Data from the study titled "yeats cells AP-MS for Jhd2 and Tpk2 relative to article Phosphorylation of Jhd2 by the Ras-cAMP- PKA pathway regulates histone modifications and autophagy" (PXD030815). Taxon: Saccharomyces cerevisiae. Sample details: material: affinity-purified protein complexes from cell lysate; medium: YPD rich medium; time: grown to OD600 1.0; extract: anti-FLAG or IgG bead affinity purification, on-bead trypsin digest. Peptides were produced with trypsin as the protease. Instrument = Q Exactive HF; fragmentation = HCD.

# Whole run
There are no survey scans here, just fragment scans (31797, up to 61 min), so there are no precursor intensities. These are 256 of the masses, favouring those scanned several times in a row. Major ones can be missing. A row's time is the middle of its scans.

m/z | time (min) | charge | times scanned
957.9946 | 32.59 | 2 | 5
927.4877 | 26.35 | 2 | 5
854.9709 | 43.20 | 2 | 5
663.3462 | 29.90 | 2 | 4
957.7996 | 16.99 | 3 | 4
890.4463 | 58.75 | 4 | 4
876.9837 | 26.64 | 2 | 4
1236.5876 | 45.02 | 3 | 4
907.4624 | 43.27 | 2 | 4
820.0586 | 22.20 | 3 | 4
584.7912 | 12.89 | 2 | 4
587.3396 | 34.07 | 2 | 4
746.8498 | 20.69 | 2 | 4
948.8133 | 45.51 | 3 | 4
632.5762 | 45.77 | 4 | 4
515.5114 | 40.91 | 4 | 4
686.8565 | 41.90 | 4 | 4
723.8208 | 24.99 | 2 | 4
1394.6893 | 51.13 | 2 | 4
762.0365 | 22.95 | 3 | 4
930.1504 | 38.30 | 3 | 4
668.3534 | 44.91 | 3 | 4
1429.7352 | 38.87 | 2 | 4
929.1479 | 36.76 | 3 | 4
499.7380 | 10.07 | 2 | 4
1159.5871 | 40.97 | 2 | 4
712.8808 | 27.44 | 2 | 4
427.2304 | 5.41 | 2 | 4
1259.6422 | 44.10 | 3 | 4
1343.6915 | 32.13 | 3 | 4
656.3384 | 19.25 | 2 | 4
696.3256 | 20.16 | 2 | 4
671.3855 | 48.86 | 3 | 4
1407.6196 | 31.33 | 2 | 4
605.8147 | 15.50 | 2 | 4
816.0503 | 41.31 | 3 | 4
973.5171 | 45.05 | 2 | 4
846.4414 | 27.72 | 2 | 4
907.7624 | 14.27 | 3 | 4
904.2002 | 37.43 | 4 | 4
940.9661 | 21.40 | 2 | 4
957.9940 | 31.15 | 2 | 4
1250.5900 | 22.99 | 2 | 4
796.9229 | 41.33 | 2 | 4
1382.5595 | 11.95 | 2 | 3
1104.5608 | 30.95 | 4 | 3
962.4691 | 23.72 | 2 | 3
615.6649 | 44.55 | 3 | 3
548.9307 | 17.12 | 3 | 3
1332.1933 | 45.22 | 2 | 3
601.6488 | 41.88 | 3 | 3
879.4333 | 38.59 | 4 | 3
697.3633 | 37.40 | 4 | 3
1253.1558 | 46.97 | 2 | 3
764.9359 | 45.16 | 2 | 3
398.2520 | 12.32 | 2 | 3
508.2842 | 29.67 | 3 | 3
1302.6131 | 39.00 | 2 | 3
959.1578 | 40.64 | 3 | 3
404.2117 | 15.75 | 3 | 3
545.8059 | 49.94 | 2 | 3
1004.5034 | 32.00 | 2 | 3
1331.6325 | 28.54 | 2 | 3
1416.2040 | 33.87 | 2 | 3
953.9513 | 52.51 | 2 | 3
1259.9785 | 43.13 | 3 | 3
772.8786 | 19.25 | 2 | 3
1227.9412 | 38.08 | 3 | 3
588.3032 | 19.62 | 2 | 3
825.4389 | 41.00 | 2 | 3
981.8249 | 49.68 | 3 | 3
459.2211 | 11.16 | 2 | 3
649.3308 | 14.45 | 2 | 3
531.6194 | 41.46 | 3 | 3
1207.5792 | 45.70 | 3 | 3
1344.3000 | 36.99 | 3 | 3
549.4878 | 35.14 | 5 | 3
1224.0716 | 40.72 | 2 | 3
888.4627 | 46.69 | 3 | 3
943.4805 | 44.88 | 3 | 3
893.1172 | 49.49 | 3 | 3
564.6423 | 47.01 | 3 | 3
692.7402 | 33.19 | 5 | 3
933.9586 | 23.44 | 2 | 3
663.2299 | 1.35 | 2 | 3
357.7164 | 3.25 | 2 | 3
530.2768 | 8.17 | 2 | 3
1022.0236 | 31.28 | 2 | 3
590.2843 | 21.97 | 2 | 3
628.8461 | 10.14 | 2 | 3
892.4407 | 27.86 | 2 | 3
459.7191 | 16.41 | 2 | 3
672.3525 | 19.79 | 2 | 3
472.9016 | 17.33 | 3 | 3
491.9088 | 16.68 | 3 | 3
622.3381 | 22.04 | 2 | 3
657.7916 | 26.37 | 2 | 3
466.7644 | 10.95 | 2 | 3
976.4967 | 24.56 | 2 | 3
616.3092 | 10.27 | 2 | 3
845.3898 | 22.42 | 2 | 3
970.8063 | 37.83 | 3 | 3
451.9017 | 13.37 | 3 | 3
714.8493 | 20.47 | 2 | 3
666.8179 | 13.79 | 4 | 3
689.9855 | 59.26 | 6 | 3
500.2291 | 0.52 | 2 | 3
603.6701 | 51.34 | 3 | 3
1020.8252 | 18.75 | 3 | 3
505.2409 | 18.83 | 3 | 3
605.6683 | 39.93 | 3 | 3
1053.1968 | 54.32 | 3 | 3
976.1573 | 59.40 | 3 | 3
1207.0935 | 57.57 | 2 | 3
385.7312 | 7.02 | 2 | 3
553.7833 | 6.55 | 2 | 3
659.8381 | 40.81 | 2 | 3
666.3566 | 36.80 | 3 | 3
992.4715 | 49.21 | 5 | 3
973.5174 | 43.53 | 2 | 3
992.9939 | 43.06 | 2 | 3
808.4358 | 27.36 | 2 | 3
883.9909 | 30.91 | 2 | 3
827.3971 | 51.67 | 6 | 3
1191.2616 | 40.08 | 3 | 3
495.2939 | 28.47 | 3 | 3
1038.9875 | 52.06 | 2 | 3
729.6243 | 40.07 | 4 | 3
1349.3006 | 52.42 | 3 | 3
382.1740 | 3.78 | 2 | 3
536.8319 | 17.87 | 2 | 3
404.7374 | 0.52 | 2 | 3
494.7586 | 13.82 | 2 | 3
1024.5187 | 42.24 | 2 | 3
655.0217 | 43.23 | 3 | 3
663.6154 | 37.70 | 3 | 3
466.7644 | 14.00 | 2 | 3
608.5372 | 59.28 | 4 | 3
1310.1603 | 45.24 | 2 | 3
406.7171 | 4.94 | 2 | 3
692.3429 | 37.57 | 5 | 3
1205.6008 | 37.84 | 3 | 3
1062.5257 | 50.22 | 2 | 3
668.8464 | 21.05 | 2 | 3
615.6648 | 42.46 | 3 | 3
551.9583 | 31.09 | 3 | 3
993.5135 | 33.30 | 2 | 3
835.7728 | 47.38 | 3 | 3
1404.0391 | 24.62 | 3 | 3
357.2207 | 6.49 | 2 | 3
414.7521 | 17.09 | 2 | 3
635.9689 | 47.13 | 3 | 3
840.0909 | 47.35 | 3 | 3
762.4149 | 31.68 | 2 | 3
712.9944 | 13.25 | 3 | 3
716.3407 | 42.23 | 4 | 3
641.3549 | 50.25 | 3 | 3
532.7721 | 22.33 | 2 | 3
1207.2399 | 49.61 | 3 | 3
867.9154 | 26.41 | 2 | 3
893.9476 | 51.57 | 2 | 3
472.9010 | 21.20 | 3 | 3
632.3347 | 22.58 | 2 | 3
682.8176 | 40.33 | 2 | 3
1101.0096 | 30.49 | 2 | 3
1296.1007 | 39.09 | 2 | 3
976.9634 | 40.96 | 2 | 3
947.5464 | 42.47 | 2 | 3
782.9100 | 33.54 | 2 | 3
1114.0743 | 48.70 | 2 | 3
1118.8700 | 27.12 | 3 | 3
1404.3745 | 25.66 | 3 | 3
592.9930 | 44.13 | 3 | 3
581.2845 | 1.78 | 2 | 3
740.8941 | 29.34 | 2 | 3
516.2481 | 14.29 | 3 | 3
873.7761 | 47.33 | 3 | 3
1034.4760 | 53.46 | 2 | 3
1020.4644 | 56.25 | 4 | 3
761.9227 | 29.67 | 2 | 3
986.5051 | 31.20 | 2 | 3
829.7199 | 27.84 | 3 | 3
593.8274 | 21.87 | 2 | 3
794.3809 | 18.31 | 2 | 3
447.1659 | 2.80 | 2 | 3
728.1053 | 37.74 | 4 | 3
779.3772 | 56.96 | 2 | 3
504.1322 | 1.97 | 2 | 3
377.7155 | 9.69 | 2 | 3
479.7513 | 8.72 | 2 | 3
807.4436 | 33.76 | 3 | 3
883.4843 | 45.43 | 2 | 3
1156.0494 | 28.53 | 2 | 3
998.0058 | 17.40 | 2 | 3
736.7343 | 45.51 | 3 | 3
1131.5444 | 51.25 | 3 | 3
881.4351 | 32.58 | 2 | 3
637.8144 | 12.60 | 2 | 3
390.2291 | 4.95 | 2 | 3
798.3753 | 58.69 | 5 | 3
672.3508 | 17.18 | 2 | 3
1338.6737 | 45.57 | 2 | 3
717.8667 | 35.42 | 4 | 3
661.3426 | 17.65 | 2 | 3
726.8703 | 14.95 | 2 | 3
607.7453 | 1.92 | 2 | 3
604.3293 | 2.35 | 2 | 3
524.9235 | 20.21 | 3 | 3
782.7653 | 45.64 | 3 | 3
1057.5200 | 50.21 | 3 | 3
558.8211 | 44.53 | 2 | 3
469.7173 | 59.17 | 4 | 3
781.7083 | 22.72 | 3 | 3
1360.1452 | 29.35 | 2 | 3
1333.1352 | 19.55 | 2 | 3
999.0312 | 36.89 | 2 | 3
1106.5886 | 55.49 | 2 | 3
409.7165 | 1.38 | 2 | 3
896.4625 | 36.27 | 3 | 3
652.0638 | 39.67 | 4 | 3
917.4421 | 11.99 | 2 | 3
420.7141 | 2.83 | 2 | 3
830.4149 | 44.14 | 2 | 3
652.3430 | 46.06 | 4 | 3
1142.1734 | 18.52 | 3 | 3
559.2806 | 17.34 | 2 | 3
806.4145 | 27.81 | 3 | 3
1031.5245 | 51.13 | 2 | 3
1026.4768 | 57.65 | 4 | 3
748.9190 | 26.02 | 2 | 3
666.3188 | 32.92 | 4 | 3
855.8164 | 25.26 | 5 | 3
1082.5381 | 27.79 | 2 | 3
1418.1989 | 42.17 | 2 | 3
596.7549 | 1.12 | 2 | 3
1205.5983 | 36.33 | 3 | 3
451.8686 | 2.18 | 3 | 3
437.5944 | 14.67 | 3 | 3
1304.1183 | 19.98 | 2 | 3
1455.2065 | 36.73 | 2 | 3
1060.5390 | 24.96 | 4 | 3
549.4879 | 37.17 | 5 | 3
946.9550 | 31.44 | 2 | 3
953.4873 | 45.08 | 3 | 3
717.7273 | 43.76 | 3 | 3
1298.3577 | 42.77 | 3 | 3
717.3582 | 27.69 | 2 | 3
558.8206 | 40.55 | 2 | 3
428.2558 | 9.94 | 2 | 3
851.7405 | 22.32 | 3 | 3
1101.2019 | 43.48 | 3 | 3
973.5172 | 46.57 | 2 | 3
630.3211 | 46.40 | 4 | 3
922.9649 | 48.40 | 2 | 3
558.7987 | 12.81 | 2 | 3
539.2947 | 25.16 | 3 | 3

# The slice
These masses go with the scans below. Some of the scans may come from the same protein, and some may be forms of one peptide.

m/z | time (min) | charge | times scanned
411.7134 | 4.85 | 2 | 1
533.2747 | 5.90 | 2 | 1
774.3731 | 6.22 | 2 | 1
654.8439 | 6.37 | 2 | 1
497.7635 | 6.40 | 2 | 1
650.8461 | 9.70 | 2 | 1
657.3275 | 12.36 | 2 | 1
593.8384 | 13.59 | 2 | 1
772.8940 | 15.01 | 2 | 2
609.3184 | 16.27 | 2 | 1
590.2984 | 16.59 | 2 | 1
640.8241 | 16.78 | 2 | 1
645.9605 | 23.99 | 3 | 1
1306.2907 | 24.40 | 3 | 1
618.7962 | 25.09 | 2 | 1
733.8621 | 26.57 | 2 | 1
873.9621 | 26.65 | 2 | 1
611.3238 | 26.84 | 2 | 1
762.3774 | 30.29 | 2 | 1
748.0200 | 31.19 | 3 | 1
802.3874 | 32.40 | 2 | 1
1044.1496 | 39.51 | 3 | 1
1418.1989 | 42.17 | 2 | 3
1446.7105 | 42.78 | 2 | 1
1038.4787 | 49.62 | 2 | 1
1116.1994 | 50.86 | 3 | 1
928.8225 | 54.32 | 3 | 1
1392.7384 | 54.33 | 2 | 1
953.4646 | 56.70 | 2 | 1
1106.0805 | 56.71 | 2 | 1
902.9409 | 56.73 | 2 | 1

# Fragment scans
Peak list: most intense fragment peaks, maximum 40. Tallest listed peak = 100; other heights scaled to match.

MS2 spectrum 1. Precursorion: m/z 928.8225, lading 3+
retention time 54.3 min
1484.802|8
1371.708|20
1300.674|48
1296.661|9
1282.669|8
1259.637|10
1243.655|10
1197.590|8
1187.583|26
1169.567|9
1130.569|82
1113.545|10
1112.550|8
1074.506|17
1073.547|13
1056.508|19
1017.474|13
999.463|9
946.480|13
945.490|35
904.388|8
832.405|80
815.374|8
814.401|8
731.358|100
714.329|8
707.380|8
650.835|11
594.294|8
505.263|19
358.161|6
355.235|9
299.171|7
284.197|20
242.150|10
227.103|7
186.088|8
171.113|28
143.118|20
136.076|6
Suggested sequence: AVIADEDTTTGLLLAGIGQITPETQEK
Confidence: high, 99%
Protein: V-type proton ATPase subunit F (VMA7, P39111)
Fragment assignments: 143.118 a2; 171.113 b2; 186.088 int GQ; 227.103 int PE; 242.150 int QI; 284.197 b3; 299.171 int IGQ; 355.235 b4; 505.263 y4; 650.835 y12++; 714.329 b7; 731.358 y6; 814.401 y7-H2O; 815.374 b8; 832.405 y7; 945.490 y8; 999.463 b10-H2O; 1017.474 b10; 1056.508 y9-NH3; 1073.547 y9; 1074.506 b11; 1112.550 y10-H2O; 1113.545 y10-NH3; 1130.569 y10; 1169.567 b12-H2O; 1187.583 b12; 1243.655 y11; 1282.669 b13-H2O; 1300.674 b13; 1371.708 y13; 1484.802 b15

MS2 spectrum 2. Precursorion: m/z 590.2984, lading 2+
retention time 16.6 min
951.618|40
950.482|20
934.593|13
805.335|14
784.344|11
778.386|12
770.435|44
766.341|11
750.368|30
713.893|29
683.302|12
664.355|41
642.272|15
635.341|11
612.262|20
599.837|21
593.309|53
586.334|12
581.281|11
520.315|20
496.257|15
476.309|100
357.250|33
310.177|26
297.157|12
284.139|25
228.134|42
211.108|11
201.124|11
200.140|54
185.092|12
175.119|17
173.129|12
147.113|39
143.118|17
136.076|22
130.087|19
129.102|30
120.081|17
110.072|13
Suggested sequence: QTSLDDYPIK
Confidence: high, 99%
Protein: Hexokinase-2 (HXK2, P04807)
Fragment assignments: 129.102 y1-H2O; 130.087 y1-NH3; 136.076 imm Y; 147.113 y1; 357.250 y3; 520.315 y4; 635.341 y5; 642.272 b6-H2O; 750.368 y6; 805.335 b7-H2O; 950.482 y8

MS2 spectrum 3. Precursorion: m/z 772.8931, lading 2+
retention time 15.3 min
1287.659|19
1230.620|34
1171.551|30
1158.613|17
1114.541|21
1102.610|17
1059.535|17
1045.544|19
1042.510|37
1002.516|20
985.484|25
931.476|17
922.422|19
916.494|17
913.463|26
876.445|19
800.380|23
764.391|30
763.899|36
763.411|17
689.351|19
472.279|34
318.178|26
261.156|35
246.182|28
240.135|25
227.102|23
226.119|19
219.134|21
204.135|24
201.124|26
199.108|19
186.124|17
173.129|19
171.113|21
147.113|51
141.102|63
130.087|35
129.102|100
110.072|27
Suggested sequence: VKEEGQELEELNK
Confidence: medium, 70%
Fragment assignments: 129.102 y1-H2O; 130.087 y1-NH3; 147.113 y1; 261.156 y2; 800.380 b7; 913.463 b8; 985.484 y8-NH3; 1002.516 y8; 1042.510 b9; 1059.535 y9; 1171.551 b10

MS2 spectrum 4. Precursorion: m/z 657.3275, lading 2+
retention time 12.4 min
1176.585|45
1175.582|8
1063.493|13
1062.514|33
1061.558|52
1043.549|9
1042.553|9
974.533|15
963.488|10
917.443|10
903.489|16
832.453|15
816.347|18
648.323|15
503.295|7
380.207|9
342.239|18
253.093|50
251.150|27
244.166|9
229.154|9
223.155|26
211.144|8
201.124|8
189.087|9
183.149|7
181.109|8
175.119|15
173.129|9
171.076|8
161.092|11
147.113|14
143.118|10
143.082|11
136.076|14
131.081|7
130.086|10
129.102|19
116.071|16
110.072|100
Suggested sequence: HDSAASLEQSLR
Confidence: high, 99%
Protein: V-type proton ATPase subunit C (VMA5, P31412)
Fragment assignments: 110.072 imm H; 143.082 int AA; 173.129 int SL-CO; 175.119 y1; 201.124 int SL; 253.093 b2; 503.295 y4; 648.323 prec-H2O++; 832.453 y7; 903.489 y8; 974.533 y9; 1043.549 y10-H2O; 1061.558 y10; 1176.585 y11

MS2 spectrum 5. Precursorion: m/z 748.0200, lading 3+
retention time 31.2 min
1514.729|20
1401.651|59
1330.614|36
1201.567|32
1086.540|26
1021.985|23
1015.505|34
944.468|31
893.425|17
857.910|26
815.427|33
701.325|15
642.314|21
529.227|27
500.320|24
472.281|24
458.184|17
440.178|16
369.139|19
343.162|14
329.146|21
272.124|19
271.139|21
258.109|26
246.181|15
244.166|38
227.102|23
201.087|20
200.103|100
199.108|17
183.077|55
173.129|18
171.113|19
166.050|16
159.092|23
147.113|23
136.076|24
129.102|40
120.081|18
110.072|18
Suggested sequence: AQADAAAEIAEDAAEAEDAGKPK
Confidence: high, 99%
Protein: Suppressor protein STM1 (STM1, P39015)
Fragment assignments: 129.102 y1-H2O; 147.113 y1; 183.077 b2-NH3; 200.103 b2; 201.087 int AE; 244.166 y2; 258.109 int ADA; 271.139 b3; 272.124 int AAE; 329.146 int ADAA; 343.162 int AAAE; 369.139 b4-NH3; 440.178 b5-NH3; 500.320 y5; 701.325 y14++; 815.427 y8; 857.910 y17++; 893.425 y18++; 944.468 y9; 1015.505 y10; 1021.985 y21++; 1086.540 y11; 1201.567 y12; 1330.614 y13; 1401.651 y14; 1514.729 y15

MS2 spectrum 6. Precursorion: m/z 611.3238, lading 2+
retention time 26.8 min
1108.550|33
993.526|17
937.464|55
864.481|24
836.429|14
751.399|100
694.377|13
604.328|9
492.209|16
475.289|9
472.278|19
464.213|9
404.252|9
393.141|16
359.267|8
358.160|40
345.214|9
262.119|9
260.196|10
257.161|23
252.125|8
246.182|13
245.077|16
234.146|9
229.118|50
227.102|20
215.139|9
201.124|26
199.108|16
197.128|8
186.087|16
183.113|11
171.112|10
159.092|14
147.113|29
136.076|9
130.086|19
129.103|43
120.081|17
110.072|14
Suggested sequence: IDEIGGYDVIK
Confidence: high, 99%
Protein: Probable quinone oxidoreductase (ZTA1, P38230)
Fragment assignments: 129.103 y1-H2O; 130.086 y1-NH3; 136.076 imm Y; 147.113 y1; 171.112 int IG; 201.124 a2; 229.118 b2; 245.077 int DE; 260.196 y2; 358.160 b3; 359.267 y3; 393.141 int GGYD; 694.377 y6; 751.399 y7; 864.481 y8; 993.526 y9; 1108.550 y10

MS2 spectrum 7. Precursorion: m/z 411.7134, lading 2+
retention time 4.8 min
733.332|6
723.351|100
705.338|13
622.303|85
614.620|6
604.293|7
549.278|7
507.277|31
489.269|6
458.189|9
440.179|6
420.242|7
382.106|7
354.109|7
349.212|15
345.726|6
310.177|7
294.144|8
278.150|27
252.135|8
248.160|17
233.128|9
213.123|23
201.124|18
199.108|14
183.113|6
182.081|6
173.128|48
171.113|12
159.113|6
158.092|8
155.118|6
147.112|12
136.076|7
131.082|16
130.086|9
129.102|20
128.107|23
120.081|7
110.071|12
Suggested sequence: VTDSATTK
Confidence: high, 99%
Protein: Suppressor protein STM1 (STM1, P39015)
Fragment assignments: 129.102 y1-H2O; 130.086 y1-NH3; 147.112 y1; 173.128 a2; 183.113 b2-H2O; 201.124 b2; 248.160 y2; 349.212 y3; 420.242 y4; 489.269 y5-H2O; 507.277 y5; 604.293 y6-H2O; 622.303 y6; 705.338 y7-H2O; 723.351 y7

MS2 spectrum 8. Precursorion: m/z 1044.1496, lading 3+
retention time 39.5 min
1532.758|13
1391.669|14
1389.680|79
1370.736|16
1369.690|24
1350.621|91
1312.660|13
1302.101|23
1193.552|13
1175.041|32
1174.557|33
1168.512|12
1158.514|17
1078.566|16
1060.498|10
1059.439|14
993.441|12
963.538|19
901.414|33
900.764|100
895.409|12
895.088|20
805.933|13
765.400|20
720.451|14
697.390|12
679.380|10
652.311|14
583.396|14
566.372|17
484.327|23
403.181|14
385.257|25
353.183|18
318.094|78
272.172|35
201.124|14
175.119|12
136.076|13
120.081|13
Suggested sequence: SDDIPPSAPMAINC[Carbamidomethyl]EYGSFDNEHVVLPR
Confidence: high, 99%
Protein: Hexokinase-2 (HXK2, P04807)
Fragment assignments: 120.081 imm F; 136.076 imm Y; 175.119 y1; 272.172 y2; 318.094 b3; 353.183 int PPSA; 385.257 y3; 484.327 y4; 566.372 y5-NH3; 583.396 y5; 720.451 y6; 963.538 y8; 993.441 b10-H2O; 1060.498 y18++; 1078.566 y9; 1174.557 y20++; 1302.101 y23++; 1312.660 y11; 1350.621 y24++; 1369.690 y12; 1532.758 y13

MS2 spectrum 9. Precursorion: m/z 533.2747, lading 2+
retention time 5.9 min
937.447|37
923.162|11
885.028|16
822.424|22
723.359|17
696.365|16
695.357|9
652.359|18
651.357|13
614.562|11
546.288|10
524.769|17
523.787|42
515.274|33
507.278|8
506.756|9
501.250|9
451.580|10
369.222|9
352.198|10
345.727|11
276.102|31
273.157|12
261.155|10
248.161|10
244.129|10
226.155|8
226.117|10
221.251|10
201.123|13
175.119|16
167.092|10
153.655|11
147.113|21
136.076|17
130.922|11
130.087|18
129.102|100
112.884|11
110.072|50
Compared with scan 7, this peptide measures about 243.12 Da heavier. The peaks in common include that scan's y1, y2, y5 and y7.
Suggested sequence: KDVTDSATTK
Confidence: high, 99%
Protein: Suppressor protein STM1 (STM1, P39015)
Fragment assignments: 129.102 y1-H2O; 130.087 y1-NH3; 147.113 y1; 226.117 b2-H2O; 244.129 b2; 248.161 y2; 507.278 y5; 524.769 prec-NH3++; 723.359 y7; 822.424 y8; 937.447 y9

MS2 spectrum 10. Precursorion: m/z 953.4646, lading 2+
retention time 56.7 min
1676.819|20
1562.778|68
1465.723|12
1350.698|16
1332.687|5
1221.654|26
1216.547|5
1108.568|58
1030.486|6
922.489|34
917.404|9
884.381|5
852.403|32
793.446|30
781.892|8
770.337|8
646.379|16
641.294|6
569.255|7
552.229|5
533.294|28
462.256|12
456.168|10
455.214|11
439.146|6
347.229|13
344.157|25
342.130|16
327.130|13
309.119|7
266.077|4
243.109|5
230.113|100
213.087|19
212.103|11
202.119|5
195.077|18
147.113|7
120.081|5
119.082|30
Suggested sequence: TQNPDELWEFIADSLK
Confidence: high, 99%
Protein: Hexokinase-2 (HXK2, P04807)
Fragment assignments: 120.081 imm F; 147.113 y1; 202.119 a2; 212.103 b2-H2O; 213.087 b2-NH3; 230.113 b2; 243.109 int QN; 327.130 b3-NH3; 342.130 int PDE; 344.157 b3; 347.229 y3; 455.214 int PDEL; 462.256 y4; 533.294 y5; 641.294 int PDELW; 646.379 y6; 770.337 int PDELWE; 781.892 y13++; 793.446 y7; 922.489 y8; 1108.568 y9; 1221.654 y10; 1332.687 y11-H2O; 1350.698 y11; 1465.723 y12; 1562.778 y13; 1676.819 y14

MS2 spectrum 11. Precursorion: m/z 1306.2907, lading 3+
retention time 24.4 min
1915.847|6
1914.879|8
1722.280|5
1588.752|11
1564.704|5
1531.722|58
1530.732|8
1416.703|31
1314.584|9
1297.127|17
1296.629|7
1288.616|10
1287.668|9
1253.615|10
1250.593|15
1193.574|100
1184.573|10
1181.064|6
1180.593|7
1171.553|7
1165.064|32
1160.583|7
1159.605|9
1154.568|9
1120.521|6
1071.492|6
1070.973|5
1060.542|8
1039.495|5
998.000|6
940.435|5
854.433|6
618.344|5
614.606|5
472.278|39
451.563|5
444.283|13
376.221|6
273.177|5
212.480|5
Suggested sequence: SLEKEYSENFPLNEISNNSFDWLNFYQEKFGK
Confidence: low, 60%
Protein: N-terminal acetyltransferase A complex subunit NAT1 (NAT1, P12945), if the peptide is right
Fragment assignments: 1160.583 y9; 1288.616 y21-NH3++; 1297.127 y21++; 1531.722 y25-H2O++

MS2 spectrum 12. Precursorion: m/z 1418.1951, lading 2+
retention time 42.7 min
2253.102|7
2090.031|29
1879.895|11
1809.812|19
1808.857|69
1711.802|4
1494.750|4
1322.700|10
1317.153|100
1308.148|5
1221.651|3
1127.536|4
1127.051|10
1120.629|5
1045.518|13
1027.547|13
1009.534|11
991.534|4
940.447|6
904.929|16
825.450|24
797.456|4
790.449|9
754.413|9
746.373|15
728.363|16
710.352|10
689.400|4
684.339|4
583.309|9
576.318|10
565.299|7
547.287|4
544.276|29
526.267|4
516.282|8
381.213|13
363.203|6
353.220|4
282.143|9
Suggested sequence: TTPPSVYPLAPGC[Carbamidomethyl]GDTTGSSVTLGC[Carbamidomethyl]LVK
Confidence: fairly high, 90%
Fragment assignments: 282.143 b3-H2O; 381.213 int PPSV; 544.276 int PPSVY; 565.299 b6-H2O; 576.318 y5; 583.309 b6; 689.400 y6; 728.363 b7-H2O; 746.373 b7; 790.449 y7; 904.929 y18++; 940.447 y19++; 1009.534 b10-H2O; 1027.547 b10; 1045.518 y21++; 1127.051 y22++; 1221.651 y12; 1308.148 y26-H2O++; 1317.153 y26++; 1322.700 y13; 1494.750 y15; 1711.802 y17; 1808.857 y18; 1879.895 y19; 2090.031 y21; 2253.102 y22

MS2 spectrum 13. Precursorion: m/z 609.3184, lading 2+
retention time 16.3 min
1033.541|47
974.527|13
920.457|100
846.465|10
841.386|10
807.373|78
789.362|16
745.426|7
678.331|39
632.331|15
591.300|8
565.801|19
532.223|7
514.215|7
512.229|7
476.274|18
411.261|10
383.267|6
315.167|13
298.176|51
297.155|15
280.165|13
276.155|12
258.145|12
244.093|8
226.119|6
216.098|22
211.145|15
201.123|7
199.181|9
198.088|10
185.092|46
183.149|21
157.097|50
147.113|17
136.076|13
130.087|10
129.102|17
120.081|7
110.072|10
Suggested sequence: SPLLESDSIEK
Confidence: high, 99%
Protein: Proteasome subunit alpha type-5 (PUP2, P32379)
Fragment assignments: 129.102 y1-H2O; 130.087 y1-NH3; 147.113 y1; 157.097 a2; 183.149 int PL-CO; 185.092 b2; 201.123 int SI; 211.145 int PL; 258.145 y2-H2O; 276.155 y2; 280.165 b3-H2O; 298.176 b3; 383.267 a4; 411.261 b4; 476.274 y4; 565.801 y10++; 591.300 y5; 678.331 y6; 789.362 y7-H2O; 807.373 y7; 920.457 y8; 1033.541 y9

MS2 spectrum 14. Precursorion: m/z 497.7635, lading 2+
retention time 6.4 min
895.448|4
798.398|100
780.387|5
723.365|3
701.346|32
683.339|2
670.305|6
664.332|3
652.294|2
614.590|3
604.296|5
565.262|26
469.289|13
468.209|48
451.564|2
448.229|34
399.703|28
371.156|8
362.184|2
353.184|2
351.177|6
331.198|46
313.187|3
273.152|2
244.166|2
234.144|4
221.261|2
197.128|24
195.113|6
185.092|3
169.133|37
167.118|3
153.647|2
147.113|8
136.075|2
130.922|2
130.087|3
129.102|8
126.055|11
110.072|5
Suggested sequence: VPPPSADPSK
Confidence: high, 99%
Protein: Suppressor protein STM1 (STM1, P39015)
Fragment assignments: 129.102 y1-H2O; 130.087 y1-NH3; 147.113 y1; 167.118 int PP-CO; 169.133 a2; 185.092 int PS; 195.113 int PP; 197.128 b2; 234.144 y2; 313.187 y3-H2O; 331.198 y3; 351.177 y7++; 353.184 int PPSA; 371.156 int PSAD; 399.703 y8++; 448.229 y9++; 468.209 int PPSAD; 565.262 int PPPSAD; 604.296 y6; 664.332 b7; 683.339 y7-H2O; 701.346 y7; 780.387 y8-H2O; 798.398 y8; 895.448 y9

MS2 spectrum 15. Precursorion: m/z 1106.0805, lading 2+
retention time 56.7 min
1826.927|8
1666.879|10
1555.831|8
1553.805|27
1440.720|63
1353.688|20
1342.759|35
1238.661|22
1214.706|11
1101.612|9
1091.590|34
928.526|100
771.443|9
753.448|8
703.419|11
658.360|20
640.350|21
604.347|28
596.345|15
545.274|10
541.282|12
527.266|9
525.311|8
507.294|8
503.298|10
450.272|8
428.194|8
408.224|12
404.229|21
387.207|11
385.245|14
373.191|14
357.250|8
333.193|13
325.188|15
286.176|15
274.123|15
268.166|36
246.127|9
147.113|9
Suggested sequence: QDINANNVGALEELTLDILR
Confidence: low, 60%
Protein: Coatomer subunit beta (SEC26, P41810), if the peptide is right
Fragment assignments: 1101.612 y9; 1214.706 y10; 1342.759 y12

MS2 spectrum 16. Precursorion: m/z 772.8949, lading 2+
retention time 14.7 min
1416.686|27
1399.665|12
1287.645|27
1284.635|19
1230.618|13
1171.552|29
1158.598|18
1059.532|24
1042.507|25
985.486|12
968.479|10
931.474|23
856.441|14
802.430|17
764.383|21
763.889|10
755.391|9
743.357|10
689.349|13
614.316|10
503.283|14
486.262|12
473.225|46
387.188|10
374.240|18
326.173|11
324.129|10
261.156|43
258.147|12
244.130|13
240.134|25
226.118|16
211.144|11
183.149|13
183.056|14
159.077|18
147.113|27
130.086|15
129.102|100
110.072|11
Suggested sequence: VKEEGQELEELNK
Confidence: very low, 30%
Also possible: KVEEGQELEELNK (very low, 10%)
These differ by one swap of neighbours.
Fragment assignments for the leading candidate: 129.102 y1-H2O; 130.086 y1-NH3; 147.113 y1; 211.144 b2-NH3; 240.134 int KE-H2O; 244.130 y2-NH3; 258.147 int KE; 261.156 y2; 374.240 y3; 387.188 int KEE; 486.262 b4; 503.283 y4; 614.316 y5-H2O; 763.889 prec-H2O++; 764.383 prec-NH3++; 856.441 y7-H2O; 985.486 y8-NH3; 1042.507 b9; 1059.532 y9; 1171.552 b10; 1284.635 b11

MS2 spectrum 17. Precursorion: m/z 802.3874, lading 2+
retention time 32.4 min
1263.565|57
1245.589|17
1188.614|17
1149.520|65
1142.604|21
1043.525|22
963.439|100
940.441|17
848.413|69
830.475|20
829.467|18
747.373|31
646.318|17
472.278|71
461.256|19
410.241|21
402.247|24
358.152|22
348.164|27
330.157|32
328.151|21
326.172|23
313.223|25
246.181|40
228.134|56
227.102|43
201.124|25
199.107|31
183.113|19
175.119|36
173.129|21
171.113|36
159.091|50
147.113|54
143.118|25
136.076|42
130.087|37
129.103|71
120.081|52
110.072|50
Suggested sequence: IGGLNWDTTEDNLR
Confidence: high, 99%
Protein: Nuclear polyadenylated RNA-binding protein 4 (HRP1, Q99383)
Fragment assignments: 143.118 a2; 159.091 imm W; 171.113 b2; 175.119 y1; 228.134 b3; 402.247 y3; 646.318 y5; 848.413 y7; 963.439 y8; 1149.520 y9; 1263.565 y10

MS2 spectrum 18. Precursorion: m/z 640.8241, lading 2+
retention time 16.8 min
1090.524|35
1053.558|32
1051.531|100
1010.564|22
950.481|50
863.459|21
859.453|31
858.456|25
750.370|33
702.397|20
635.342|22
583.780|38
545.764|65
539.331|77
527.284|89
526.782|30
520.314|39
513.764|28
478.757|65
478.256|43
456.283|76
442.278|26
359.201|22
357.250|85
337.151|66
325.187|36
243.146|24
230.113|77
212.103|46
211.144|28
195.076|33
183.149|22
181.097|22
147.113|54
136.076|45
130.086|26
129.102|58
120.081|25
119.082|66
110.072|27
Against scan 2, this peptide measures about 101.05 Da heavier. Shared peaks include scan 2's y1, y3, y4, y5, y6 and y8.
Suggested sequence: TQTSLDDYPIK
Confidence: high, 99%
Protein: Hexokinase-2 (HXK2, P04807)
Fragment assignments: 129.102 y1-H2O; 130.086 y1-NH3; 136.076 imm Y; 147.113 y1; 212.103 b2-H2O; 230.113 b2; 357.250 y3; 520.314 y4; 635.342 y5; 750.370 y6; 863.459 y7; 950.481 y8; 1051.531 y9

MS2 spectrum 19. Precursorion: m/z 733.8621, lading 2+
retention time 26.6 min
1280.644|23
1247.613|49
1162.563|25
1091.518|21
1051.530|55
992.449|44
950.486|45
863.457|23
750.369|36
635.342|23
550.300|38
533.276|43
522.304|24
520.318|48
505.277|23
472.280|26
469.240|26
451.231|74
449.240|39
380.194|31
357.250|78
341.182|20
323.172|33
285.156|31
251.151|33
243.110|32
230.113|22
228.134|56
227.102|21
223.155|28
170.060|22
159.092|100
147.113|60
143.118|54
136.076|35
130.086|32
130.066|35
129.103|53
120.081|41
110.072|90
Relative to scan 18, this peptide measures about 186.08 Da heavier. Recurring here: that scan's y1, y3, y4, y5, y6, y7, y8 and y9.
Suggested sequence: WTQTSLDDYPIK
Confidence: high, 99%
Protein: Hexokinase-2 (HXK2, P04807)
Fragment assignments: 129.103 y1-H2O; 130.086 y1-NH3; 136.076 imm Y; 147.113 y1; 159.092 imm W; 357.250 y3; 520.318 y4; 635.342 y5; 750.369 y6; 863.457 y7; 950.486 y8; 1051.530 y9; 1162.563 y10-NH3; 1280.644 y11

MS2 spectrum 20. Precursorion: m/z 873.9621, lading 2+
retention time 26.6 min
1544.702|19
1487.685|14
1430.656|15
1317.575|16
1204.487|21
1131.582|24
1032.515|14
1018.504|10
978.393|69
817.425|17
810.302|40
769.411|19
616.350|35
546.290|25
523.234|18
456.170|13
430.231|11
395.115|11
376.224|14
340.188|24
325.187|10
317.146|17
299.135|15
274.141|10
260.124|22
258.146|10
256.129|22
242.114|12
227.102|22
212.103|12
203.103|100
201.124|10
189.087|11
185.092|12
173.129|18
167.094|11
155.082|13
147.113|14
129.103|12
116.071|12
Suggested sequence: IPNIENHDVVPMLQK
Confidence: fairly high, 85%
Protein: Hexokinase-2 (HXK2, P04807)
Fragment assignments: 129.103 y1-H2O; 147.113 y1; 258.146 y2-NH3; 325.187 b3; 616.350 y5; 817.425 y14++; 1032.515 b9; 1131.582 b10

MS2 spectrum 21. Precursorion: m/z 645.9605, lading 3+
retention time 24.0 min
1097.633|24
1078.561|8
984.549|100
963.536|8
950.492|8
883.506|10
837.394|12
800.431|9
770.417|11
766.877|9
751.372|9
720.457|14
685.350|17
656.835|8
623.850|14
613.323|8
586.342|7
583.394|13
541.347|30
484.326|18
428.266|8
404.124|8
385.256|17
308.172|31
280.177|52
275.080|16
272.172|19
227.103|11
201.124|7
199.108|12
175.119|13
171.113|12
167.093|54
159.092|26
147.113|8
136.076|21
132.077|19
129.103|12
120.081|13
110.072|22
Compared with scan 8, this peptide measures about 1194.57 Da lighter. Recurring here: that scan's y1, y2, y3, y4, y5, y6, y8 and y9.
Suggested sequence: NC[Carbamidomethyl]EYGSFDNEHVVLPR
Confidence: high, 99%
Protein: Hexokinase-2 (HXK2, P04807)
Fragment assignments: 110.072 imm H; 120.081 imm F; 136.076 imm Y; 175.119 y1; 272.172 y2; 275.080 b2; 385.256 y3; 404.124 b3; 484.326 y4; 583.394 y5; 613.323 y10++; 656.835 y11++; 685.350 y12++; 720.457 y6; 766.877 y13++; 963.536 y8; 1078.561 y9

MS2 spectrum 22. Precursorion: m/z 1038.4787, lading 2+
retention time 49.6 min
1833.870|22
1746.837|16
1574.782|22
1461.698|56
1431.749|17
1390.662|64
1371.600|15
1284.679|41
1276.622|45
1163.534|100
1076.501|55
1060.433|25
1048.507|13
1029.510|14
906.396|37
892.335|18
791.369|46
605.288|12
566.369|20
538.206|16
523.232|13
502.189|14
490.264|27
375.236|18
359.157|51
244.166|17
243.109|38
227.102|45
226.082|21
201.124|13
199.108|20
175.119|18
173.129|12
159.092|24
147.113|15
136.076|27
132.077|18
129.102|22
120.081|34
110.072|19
Suggested sequence: NQSGDLANLSGLDWDDLSR
Confidence: fairly high, 90%
Protein: Prolyl 3,4-dihydroxylase TPA1 (TPA1, P40032)
Fragment assignments: 159.092 imm W; 173.129 int LS-CO; 175.119 y1; 201.124 int LS; 226.082 b2-NH3; 243.109 b2; 375.236 y3; 490.264 y4; 502.189 b5; 605.288 y5; 791.369 y6; 906.396 y7; 1076.501 y9; 1163.534 y10; 1276.622 y11; 1390.662 y12; 1461.698 y13; 1574.782 y14; 1746.837 y16; 1833.870 y17

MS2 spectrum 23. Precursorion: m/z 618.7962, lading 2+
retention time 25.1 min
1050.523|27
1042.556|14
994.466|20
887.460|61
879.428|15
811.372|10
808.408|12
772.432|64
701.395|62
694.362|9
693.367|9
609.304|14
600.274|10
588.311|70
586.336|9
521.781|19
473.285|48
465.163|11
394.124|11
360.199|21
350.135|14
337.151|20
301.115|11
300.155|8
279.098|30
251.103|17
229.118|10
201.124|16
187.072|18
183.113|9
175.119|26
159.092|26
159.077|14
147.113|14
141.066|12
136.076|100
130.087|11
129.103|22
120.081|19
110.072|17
Suggested sequence: ADYDALDIANR
Confidence: high, 99%
Protein: Large ribosomal subunit protein uL23 (RPL25, P04456)
Fragment assignments: 136.076 imm Y; 159.077 a2; 175.119 y1; 187.072 b2; 201.124 int LD-CO; 229.118 int LD; 251.103 int DY-CO; 279.098 int DY; 300.155 int DAL; 350.135 b3; 360.199 y3; 394.124 int DYD; 465.163 b4; 473.285 y4; 588.311 y5; 701.395 y6; 772.432 y7; 887.460 y8; 1050.523 y9

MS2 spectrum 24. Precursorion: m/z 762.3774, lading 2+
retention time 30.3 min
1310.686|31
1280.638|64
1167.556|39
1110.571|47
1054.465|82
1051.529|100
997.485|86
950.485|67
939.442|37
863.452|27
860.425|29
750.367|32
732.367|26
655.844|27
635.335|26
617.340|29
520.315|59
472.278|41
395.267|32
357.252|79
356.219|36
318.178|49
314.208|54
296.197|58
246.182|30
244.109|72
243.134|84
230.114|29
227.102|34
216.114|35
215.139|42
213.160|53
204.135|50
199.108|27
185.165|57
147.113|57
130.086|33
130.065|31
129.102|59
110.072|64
Against scan 19, this peptide measures about 57.03 Da heavier. Shared peaks include that scan's y3, y4, y5, y6, y7, y8, y9 and y11.
Suggested sequence: GWTQTSLDDYPIK
Confidence: fairly high, 90%
Protein: Hexokinase-2 (HXK2, P04807)
Fragment assignments: 129.102 y1-H2O; 130.086 y1-NH3; 147.113 y1; 216.114 a2; 244.109 b2; 357.252 y3; 520.315 y4; 635.335 y5; 750.367 y6; 863.452 y7; 950.485 y8; 1051.529 y9; 1280.638 y11

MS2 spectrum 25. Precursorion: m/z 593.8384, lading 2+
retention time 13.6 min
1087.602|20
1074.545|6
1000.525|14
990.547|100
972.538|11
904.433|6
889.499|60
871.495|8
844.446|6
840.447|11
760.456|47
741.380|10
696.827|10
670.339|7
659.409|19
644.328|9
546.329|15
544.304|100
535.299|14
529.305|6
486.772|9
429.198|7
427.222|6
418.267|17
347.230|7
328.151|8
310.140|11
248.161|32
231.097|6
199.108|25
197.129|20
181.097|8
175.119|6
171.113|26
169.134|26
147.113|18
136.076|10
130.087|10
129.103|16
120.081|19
Suggested sequence: VPTETLQAVTK
Confidence: high, 99%
Protein: Hexokinase-2 (HXK2, P04807)
Fragment assignments: 129.103 y1-H2O; 130.087 y1-NH3; 147.113 y1; 169.134 a2; 171.113 int AV; 181.097 int PT-H2O; 197.129 b2; 199.108 int PT; 231.097 int TE; 248.161 y2; 310.140 int PTE-H2O; 328.151 int PTE; 347.230 y3; 418.267 y4; 427.222 b4; 429.198 int PTET; 486.772 y9-H2O++; 535.299 y10-H2O++; 544.304 y10++; 546.329 y5; 659.409 y6; 670.339 int PTETLQ; 760.456 y7; 840.447 b8; 871.495 y8-H2O; 889.499 y8; 972.538 y9-H2O; 990.547 y9; 1087.602 y10

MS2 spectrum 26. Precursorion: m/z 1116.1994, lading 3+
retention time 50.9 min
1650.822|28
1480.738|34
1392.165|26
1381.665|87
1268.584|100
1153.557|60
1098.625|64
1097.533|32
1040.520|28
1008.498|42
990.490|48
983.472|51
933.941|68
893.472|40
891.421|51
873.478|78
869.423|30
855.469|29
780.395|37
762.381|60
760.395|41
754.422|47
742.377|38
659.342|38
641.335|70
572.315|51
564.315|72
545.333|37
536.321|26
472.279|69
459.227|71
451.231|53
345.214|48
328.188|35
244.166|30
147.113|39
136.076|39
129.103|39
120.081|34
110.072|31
Suggested sequence: ALEHLSEIDKDGNVSEEVIDYVESHDLYK
Confidence: high, 99%
Protein: Elongator complex protein 1 (IKI3, Q06706)
Fragment assignments: 110.072 imm H; 129.103 y1-H2O; 136.076 imm Y; 147.113 y1; 328.188 int VID; 451.231 b4; 536.321 a5; 564.315 b5; 762.381 y6; 780.395 b7; 869.423 b16++; 891.421 y7; 893.472 b8; 933.941 b17++; 983.472 b18++; 990.490 y8; 1008.498 b9; 1097.533 b20++; 1153.557 y9; 1268.584 y10; 1381.665 y11; 1392.165 y24++; 1480.738 y12

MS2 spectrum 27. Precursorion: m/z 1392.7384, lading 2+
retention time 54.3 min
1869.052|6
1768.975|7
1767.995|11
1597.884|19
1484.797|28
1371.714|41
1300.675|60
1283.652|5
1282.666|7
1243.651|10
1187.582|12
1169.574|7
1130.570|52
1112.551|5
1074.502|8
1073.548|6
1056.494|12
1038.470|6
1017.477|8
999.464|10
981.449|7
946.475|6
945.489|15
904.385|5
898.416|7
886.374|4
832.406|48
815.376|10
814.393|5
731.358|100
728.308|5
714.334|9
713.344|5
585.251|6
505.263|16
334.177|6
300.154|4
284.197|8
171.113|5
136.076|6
Same neutral mass as scan 1, in a different charge state and at about the same time. Recurring here: that scan's y4, y6, y7, y8, y9, y10, y11 and y13.
Suggested sequence: AVIADEDTTTGLLLAGIGQITPETQEK
Confidence: fairly high, 90%
Protein: V-type proton ATPase subunit F (VMA7, P39111)
Fragment assignments: 171.113 b2; 284.197 b3; 300.154 int IAD; 505.263 y4; 585.251 int PETQE; 713.344 y6-H2O; 714.334 b7; 731.358 y6; 814.393 y7-H2O; 815.376 b8; 832.406 y7; 898.416 b9-H2O; 945.489 y8; 999.464 b10-H2O; 1017.477 b10; 1056.494 b11-H2O; 1073.548 y9; 1074.502 b11; 1112.551 y10-H2O; 1130.570 y10; 1169.574 b12-H2O; 1187.582 b12; 1243.651 y11; 1282.666 b13-H2O; 1283.652 y12-NH3; 1300.675 b13; 1371.714 y13; 1484.797 b15; 1597.884 y15; 1767.995 y17; 1869.052 y18

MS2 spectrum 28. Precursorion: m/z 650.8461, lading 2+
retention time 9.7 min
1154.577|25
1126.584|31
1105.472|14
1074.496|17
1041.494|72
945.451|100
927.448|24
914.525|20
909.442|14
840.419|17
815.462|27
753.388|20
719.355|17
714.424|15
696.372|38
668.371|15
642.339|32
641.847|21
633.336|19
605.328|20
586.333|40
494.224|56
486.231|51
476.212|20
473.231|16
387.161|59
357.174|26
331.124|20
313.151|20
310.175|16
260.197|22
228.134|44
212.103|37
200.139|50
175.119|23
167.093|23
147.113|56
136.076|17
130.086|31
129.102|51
Suggested sequence: RDDVPIGSSNLK
Confidence: high, 99%
Protein: N-terminal acetyltransferase A complex subunit NAT1 (NAT1, P12945)
Fragment assignments: 129.102 y1-H2O; 130.086 y1-NH3; 147.113 y1; 200.139 int NL-CO; 228.134 int NL; 260.197 y2; 387.161 b3; 486.231 b4; 605.328 y6; 668.371 a6; 696.372 b6; 753.388 b7; 815.462 y8; 840.419 b8; 909.442 b9-H2O; 914.525 y9; 927.448 b9; 1041.494 b10; 1126.584 a11; 1154.577 b11

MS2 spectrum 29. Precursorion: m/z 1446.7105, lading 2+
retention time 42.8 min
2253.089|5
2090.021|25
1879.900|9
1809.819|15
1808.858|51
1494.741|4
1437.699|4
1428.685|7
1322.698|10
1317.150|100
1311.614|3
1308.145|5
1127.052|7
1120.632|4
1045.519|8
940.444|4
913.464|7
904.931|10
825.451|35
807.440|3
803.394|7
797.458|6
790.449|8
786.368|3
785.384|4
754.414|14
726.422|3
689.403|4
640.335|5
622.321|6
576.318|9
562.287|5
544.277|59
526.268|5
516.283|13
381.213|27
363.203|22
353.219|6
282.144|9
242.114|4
Suggested sequence: [Carbamidomethyl]-TTPPSVYPLAPGC[Carbamidomethyl]GDTTGSSVTLGC[Carbamidomethyl]LVK
Confidence: very low, 30%
Fragment assignments: 242.114 b2-H2O; 282.144 int PPS; 381.213 int PPSV; 544.277 int PPSVY; 576.318 y5; 622.321 b6-H2O; 640.335 b6; 689.403 y6; 785.384 b7-H2O; 790.449 y7; 803.394 b7; 904.931 y18++; 940.444 y19++; 1045.519 y21++; 1127.052 y22++; 1308.145 y26-H2O++; 1317.150 y26++; 1322.698 y13; 1494.741 y15; 1808.858 y18; 1879.900 y19; 2090.021 y21; 2253.089 y22

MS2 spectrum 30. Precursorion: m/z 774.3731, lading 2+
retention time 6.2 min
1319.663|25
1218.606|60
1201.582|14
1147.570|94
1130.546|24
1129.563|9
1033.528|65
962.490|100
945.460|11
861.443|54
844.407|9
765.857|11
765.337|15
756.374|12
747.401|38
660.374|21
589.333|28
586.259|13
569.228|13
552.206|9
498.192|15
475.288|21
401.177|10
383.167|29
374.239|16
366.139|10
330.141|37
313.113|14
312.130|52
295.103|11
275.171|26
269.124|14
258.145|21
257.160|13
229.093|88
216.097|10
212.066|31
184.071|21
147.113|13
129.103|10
Suggested sequence: NNTANATNSANTVQK
Confidence: high, 99%
Protein: Suppressor protein STM1 (STM1, P39015)
Fragment assignments: 129.103 y1-H2O; 147.113 y1; 212.066 b2-NH3; 216.097 int NT; 229.093 b2; 257.160 y2-H2O; 258.145 y2-NH3; 275.171 y2; 312.130 b3-H2O; 313.113 b3-NH3; 330.141 b3; 374.239 y3; 383.167 b4-H2O; 401.177 b4; 475.288 y4; 498.192 b5-NH3; 569.228 b6-NH3; 586.259 b6; 589.333 y5; 660.374 y6; 747.401 y7; 765.857 prec-NH3++; 861.443 y8; 945.460 y9-NH3; 962.490 y9; 1033.528 y10; 1129.563 y11-H2O; 1130.546 y11-NH3; 1147.570 y11; 1201.582 y12-NH3; 1218.606 y12; 1319.663 y13

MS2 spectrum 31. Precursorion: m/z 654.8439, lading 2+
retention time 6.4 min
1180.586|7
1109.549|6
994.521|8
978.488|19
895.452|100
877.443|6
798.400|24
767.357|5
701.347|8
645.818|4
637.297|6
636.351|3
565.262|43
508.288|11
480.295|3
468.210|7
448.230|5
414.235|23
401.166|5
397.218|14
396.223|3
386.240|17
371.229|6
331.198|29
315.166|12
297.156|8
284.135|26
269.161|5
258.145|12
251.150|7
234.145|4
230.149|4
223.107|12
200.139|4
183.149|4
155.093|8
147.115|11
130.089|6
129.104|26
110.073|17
Compared with scan 14, the neutral mass is about 314.16 Da heavier. The peaks in common include that scan's y1, y2, y3, y7, y8, y9 and y9++. Moved by the same mass: scan 14's b7 to 978.488 (b10 here).
Suggested sequence: KADVPPPSADPSK
Confidence: high, 99%
Protein: Suppressor protein STM1 (STM1, P39015)
Fragment assignments: 130.089 y1-NH3; 147.115 y1; 200.139 b2; 234.145 y2; 297.156 b3-H2O; 315.166 b3; 331.198 y3; 386.240 a4; 396.223 b4-H2O; 414.235 b4; 448.230 y9++; 468.210 int PPSAD; 565.262 int PPPSAD; 701.347 y7; 798.400 y8; 877.443 y9-H2O; 895.452 y9; 978.488 b10; 994.521 y10; 1109.549 y11; 1180.586 y12

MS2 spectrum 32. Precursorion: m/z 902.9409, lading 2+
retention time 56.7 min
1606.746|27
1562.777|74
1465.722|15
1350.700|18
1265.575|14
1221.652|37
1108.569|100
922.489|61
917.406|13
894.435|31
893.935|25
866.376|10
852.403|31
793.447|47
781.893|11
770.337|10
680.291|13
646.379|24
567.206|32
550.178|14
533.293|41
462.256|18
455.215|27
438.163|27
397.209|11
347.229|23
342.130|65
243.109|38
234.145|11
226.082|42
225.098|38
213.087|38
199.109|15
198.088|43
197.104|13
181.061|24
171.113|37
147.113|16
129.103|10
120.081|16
Compared with scan 10, the neutral mass is about 101.05 Da lighter. Recurring here: that scan's y7, y8, y9, y10, y11, y12, y13 and y13++. Moved by the same mass: that scan's b3 to 243.109 (b2 here).
Suggested sequence: QNPDELWEFIADSLK
Confidence: high, 99%
Protein: Hexokinase-2 (HXK2, P04807)
Fragment assignments: 120.081 imm F; 129.103 y1-H2O; 147.113 y1; 213.087 int PD; 225.098 b2-H2O; 226.082 b2-NH3; 243.109 b2; 342.130 int PDE; 347.229 y3; 438.163 b4-NH3; 455.215 int PDEL; 462.256 y4; 533.293 y5; 567.206 b5-NH3; 646.379 y6; 680.291 b6-NH3; 770.337 int PDELWE; 781.893 y13++; 793.447 y7; 866.376 b7-NH3; 893.935 prec-H2O++; 894.435 prec-NH3++; 922.489 y8; 1108.569 y9; 1221.652 y10; 1350.700 y11; 1465.722 y12; 1562.777 y13

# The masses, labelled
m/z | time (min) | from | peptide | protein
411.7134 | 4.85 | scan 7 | VTDSATTK | STM1
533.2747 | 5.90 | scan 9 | KDVTDSATTK | STM1
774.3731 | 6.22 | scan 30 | NNTANATNSANTVQK | STM1
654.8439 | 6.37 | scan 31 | KADVPPPSADPSK | STM1
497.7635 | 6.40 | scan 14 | VPPPSADPSK | STM1
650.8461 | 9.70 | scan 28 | RDDVPIGSSNLK | NAT1
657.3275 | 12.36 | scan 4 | HDSAASLEQSLR | VMA5
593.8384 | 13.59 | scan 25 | VPTETLQAVTK | HXK2
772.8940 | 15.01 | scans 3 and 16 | VKEEGQELEELNK (uncertain) | -
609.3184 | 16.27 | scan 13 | SPLLESDSIEK | PUP2
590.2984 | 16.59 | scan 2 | QTSLDDYPIK | HXK2
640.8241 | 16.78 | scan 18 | TQTSLDDYPIK | HXK2
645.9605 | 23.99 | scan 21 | NC[Carbamidomethyl]EYGSFDNEHVVLPR | HXK2
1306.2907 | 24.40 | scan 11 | SLEKEYSENFPLNEISNNSFDWLNFYQEKFGK (uncertain) | NAT1, if the peptide is right
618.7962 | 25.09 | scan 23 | ADYDALDIANR | RPL25
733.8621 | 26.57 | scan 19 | WTQTSLDDYPIK | HXK2
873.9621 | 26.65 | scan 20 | IPNIENHDVVPMLQK | HXK2
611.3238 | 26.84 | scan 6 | IDEIGGYDVIK | ZTA1
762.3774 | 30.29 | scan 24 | GWTQTSLDDYPIK | HXK2
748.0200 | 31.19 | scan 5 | AQADAAAEIAEDAAEAEDAGKPK | STM1
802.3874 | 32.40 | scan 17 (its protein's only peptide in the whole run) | IGGLNWDTTEDNLR | HRP1 (rests on one peptide)
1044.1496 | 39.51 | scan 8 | SDDIPPSAPMAINC[Carbamidomethyl]EYGSFDNEHVVLPR | HXK2
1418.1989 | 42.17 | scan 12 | TTPPSVYPLAPGC[Carbamidomethyl]GDTTGSSVTLGC[Carbamidomethyl]LVK | -
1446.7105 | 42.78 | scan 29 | [Carbamidomethyl]-TTPPSVYPLAPGC[Carbamidomethyl]GDTTGSSVTLGC[Carbamidomethyl]LVK (only a guess) | -
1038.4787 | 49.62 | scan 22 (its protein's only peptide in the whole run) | NQSGDLANLSGLDWDDLSR | TPA1 (rests on one peptide)
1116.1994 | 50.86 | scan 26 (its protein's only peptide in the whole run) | ALEHLSEIDKDGNVSEEVIDYVESHDLYK | IKI3 (rests on one peptide)
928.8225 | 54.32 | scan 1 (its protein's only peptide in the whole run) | AVIADEDTTTGLLLAGIGQITPETQEK | VMA7 (rests on one peptide)
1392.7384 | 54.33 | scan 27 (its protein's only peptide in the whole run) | AVIADEDTTTGLLLAGIGQITPETQEK | VMA7 (rests on one peptide)
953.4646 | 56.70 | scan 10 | TQNPDELWEFIADSLK | HXK2
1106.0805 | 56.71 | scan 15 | QDINANNVGALEELTLDILR (uncertain) | SEC26, if the peptide is right
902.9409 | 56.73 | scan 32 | QNPDELWEFIADSLK | HXK2

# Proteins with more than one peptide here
- Scans 2, 8, 10, 18, 19, 20, 21, 24, 25 and 32: 10 peptides of Hexokinase-2 (HXK2, P04807). These scans cover residues 36-46, 121-136, 180-194, 255-282 and 440-452 of its 486 residues.
- Scans 5, 7, 9, 14, 30 and 31: 6 peptides of Suppressor protein STM1 (STM1, P39015). These scans cover residues 34-46, 74-83, 123-145 and 246-260 of its 273 residues.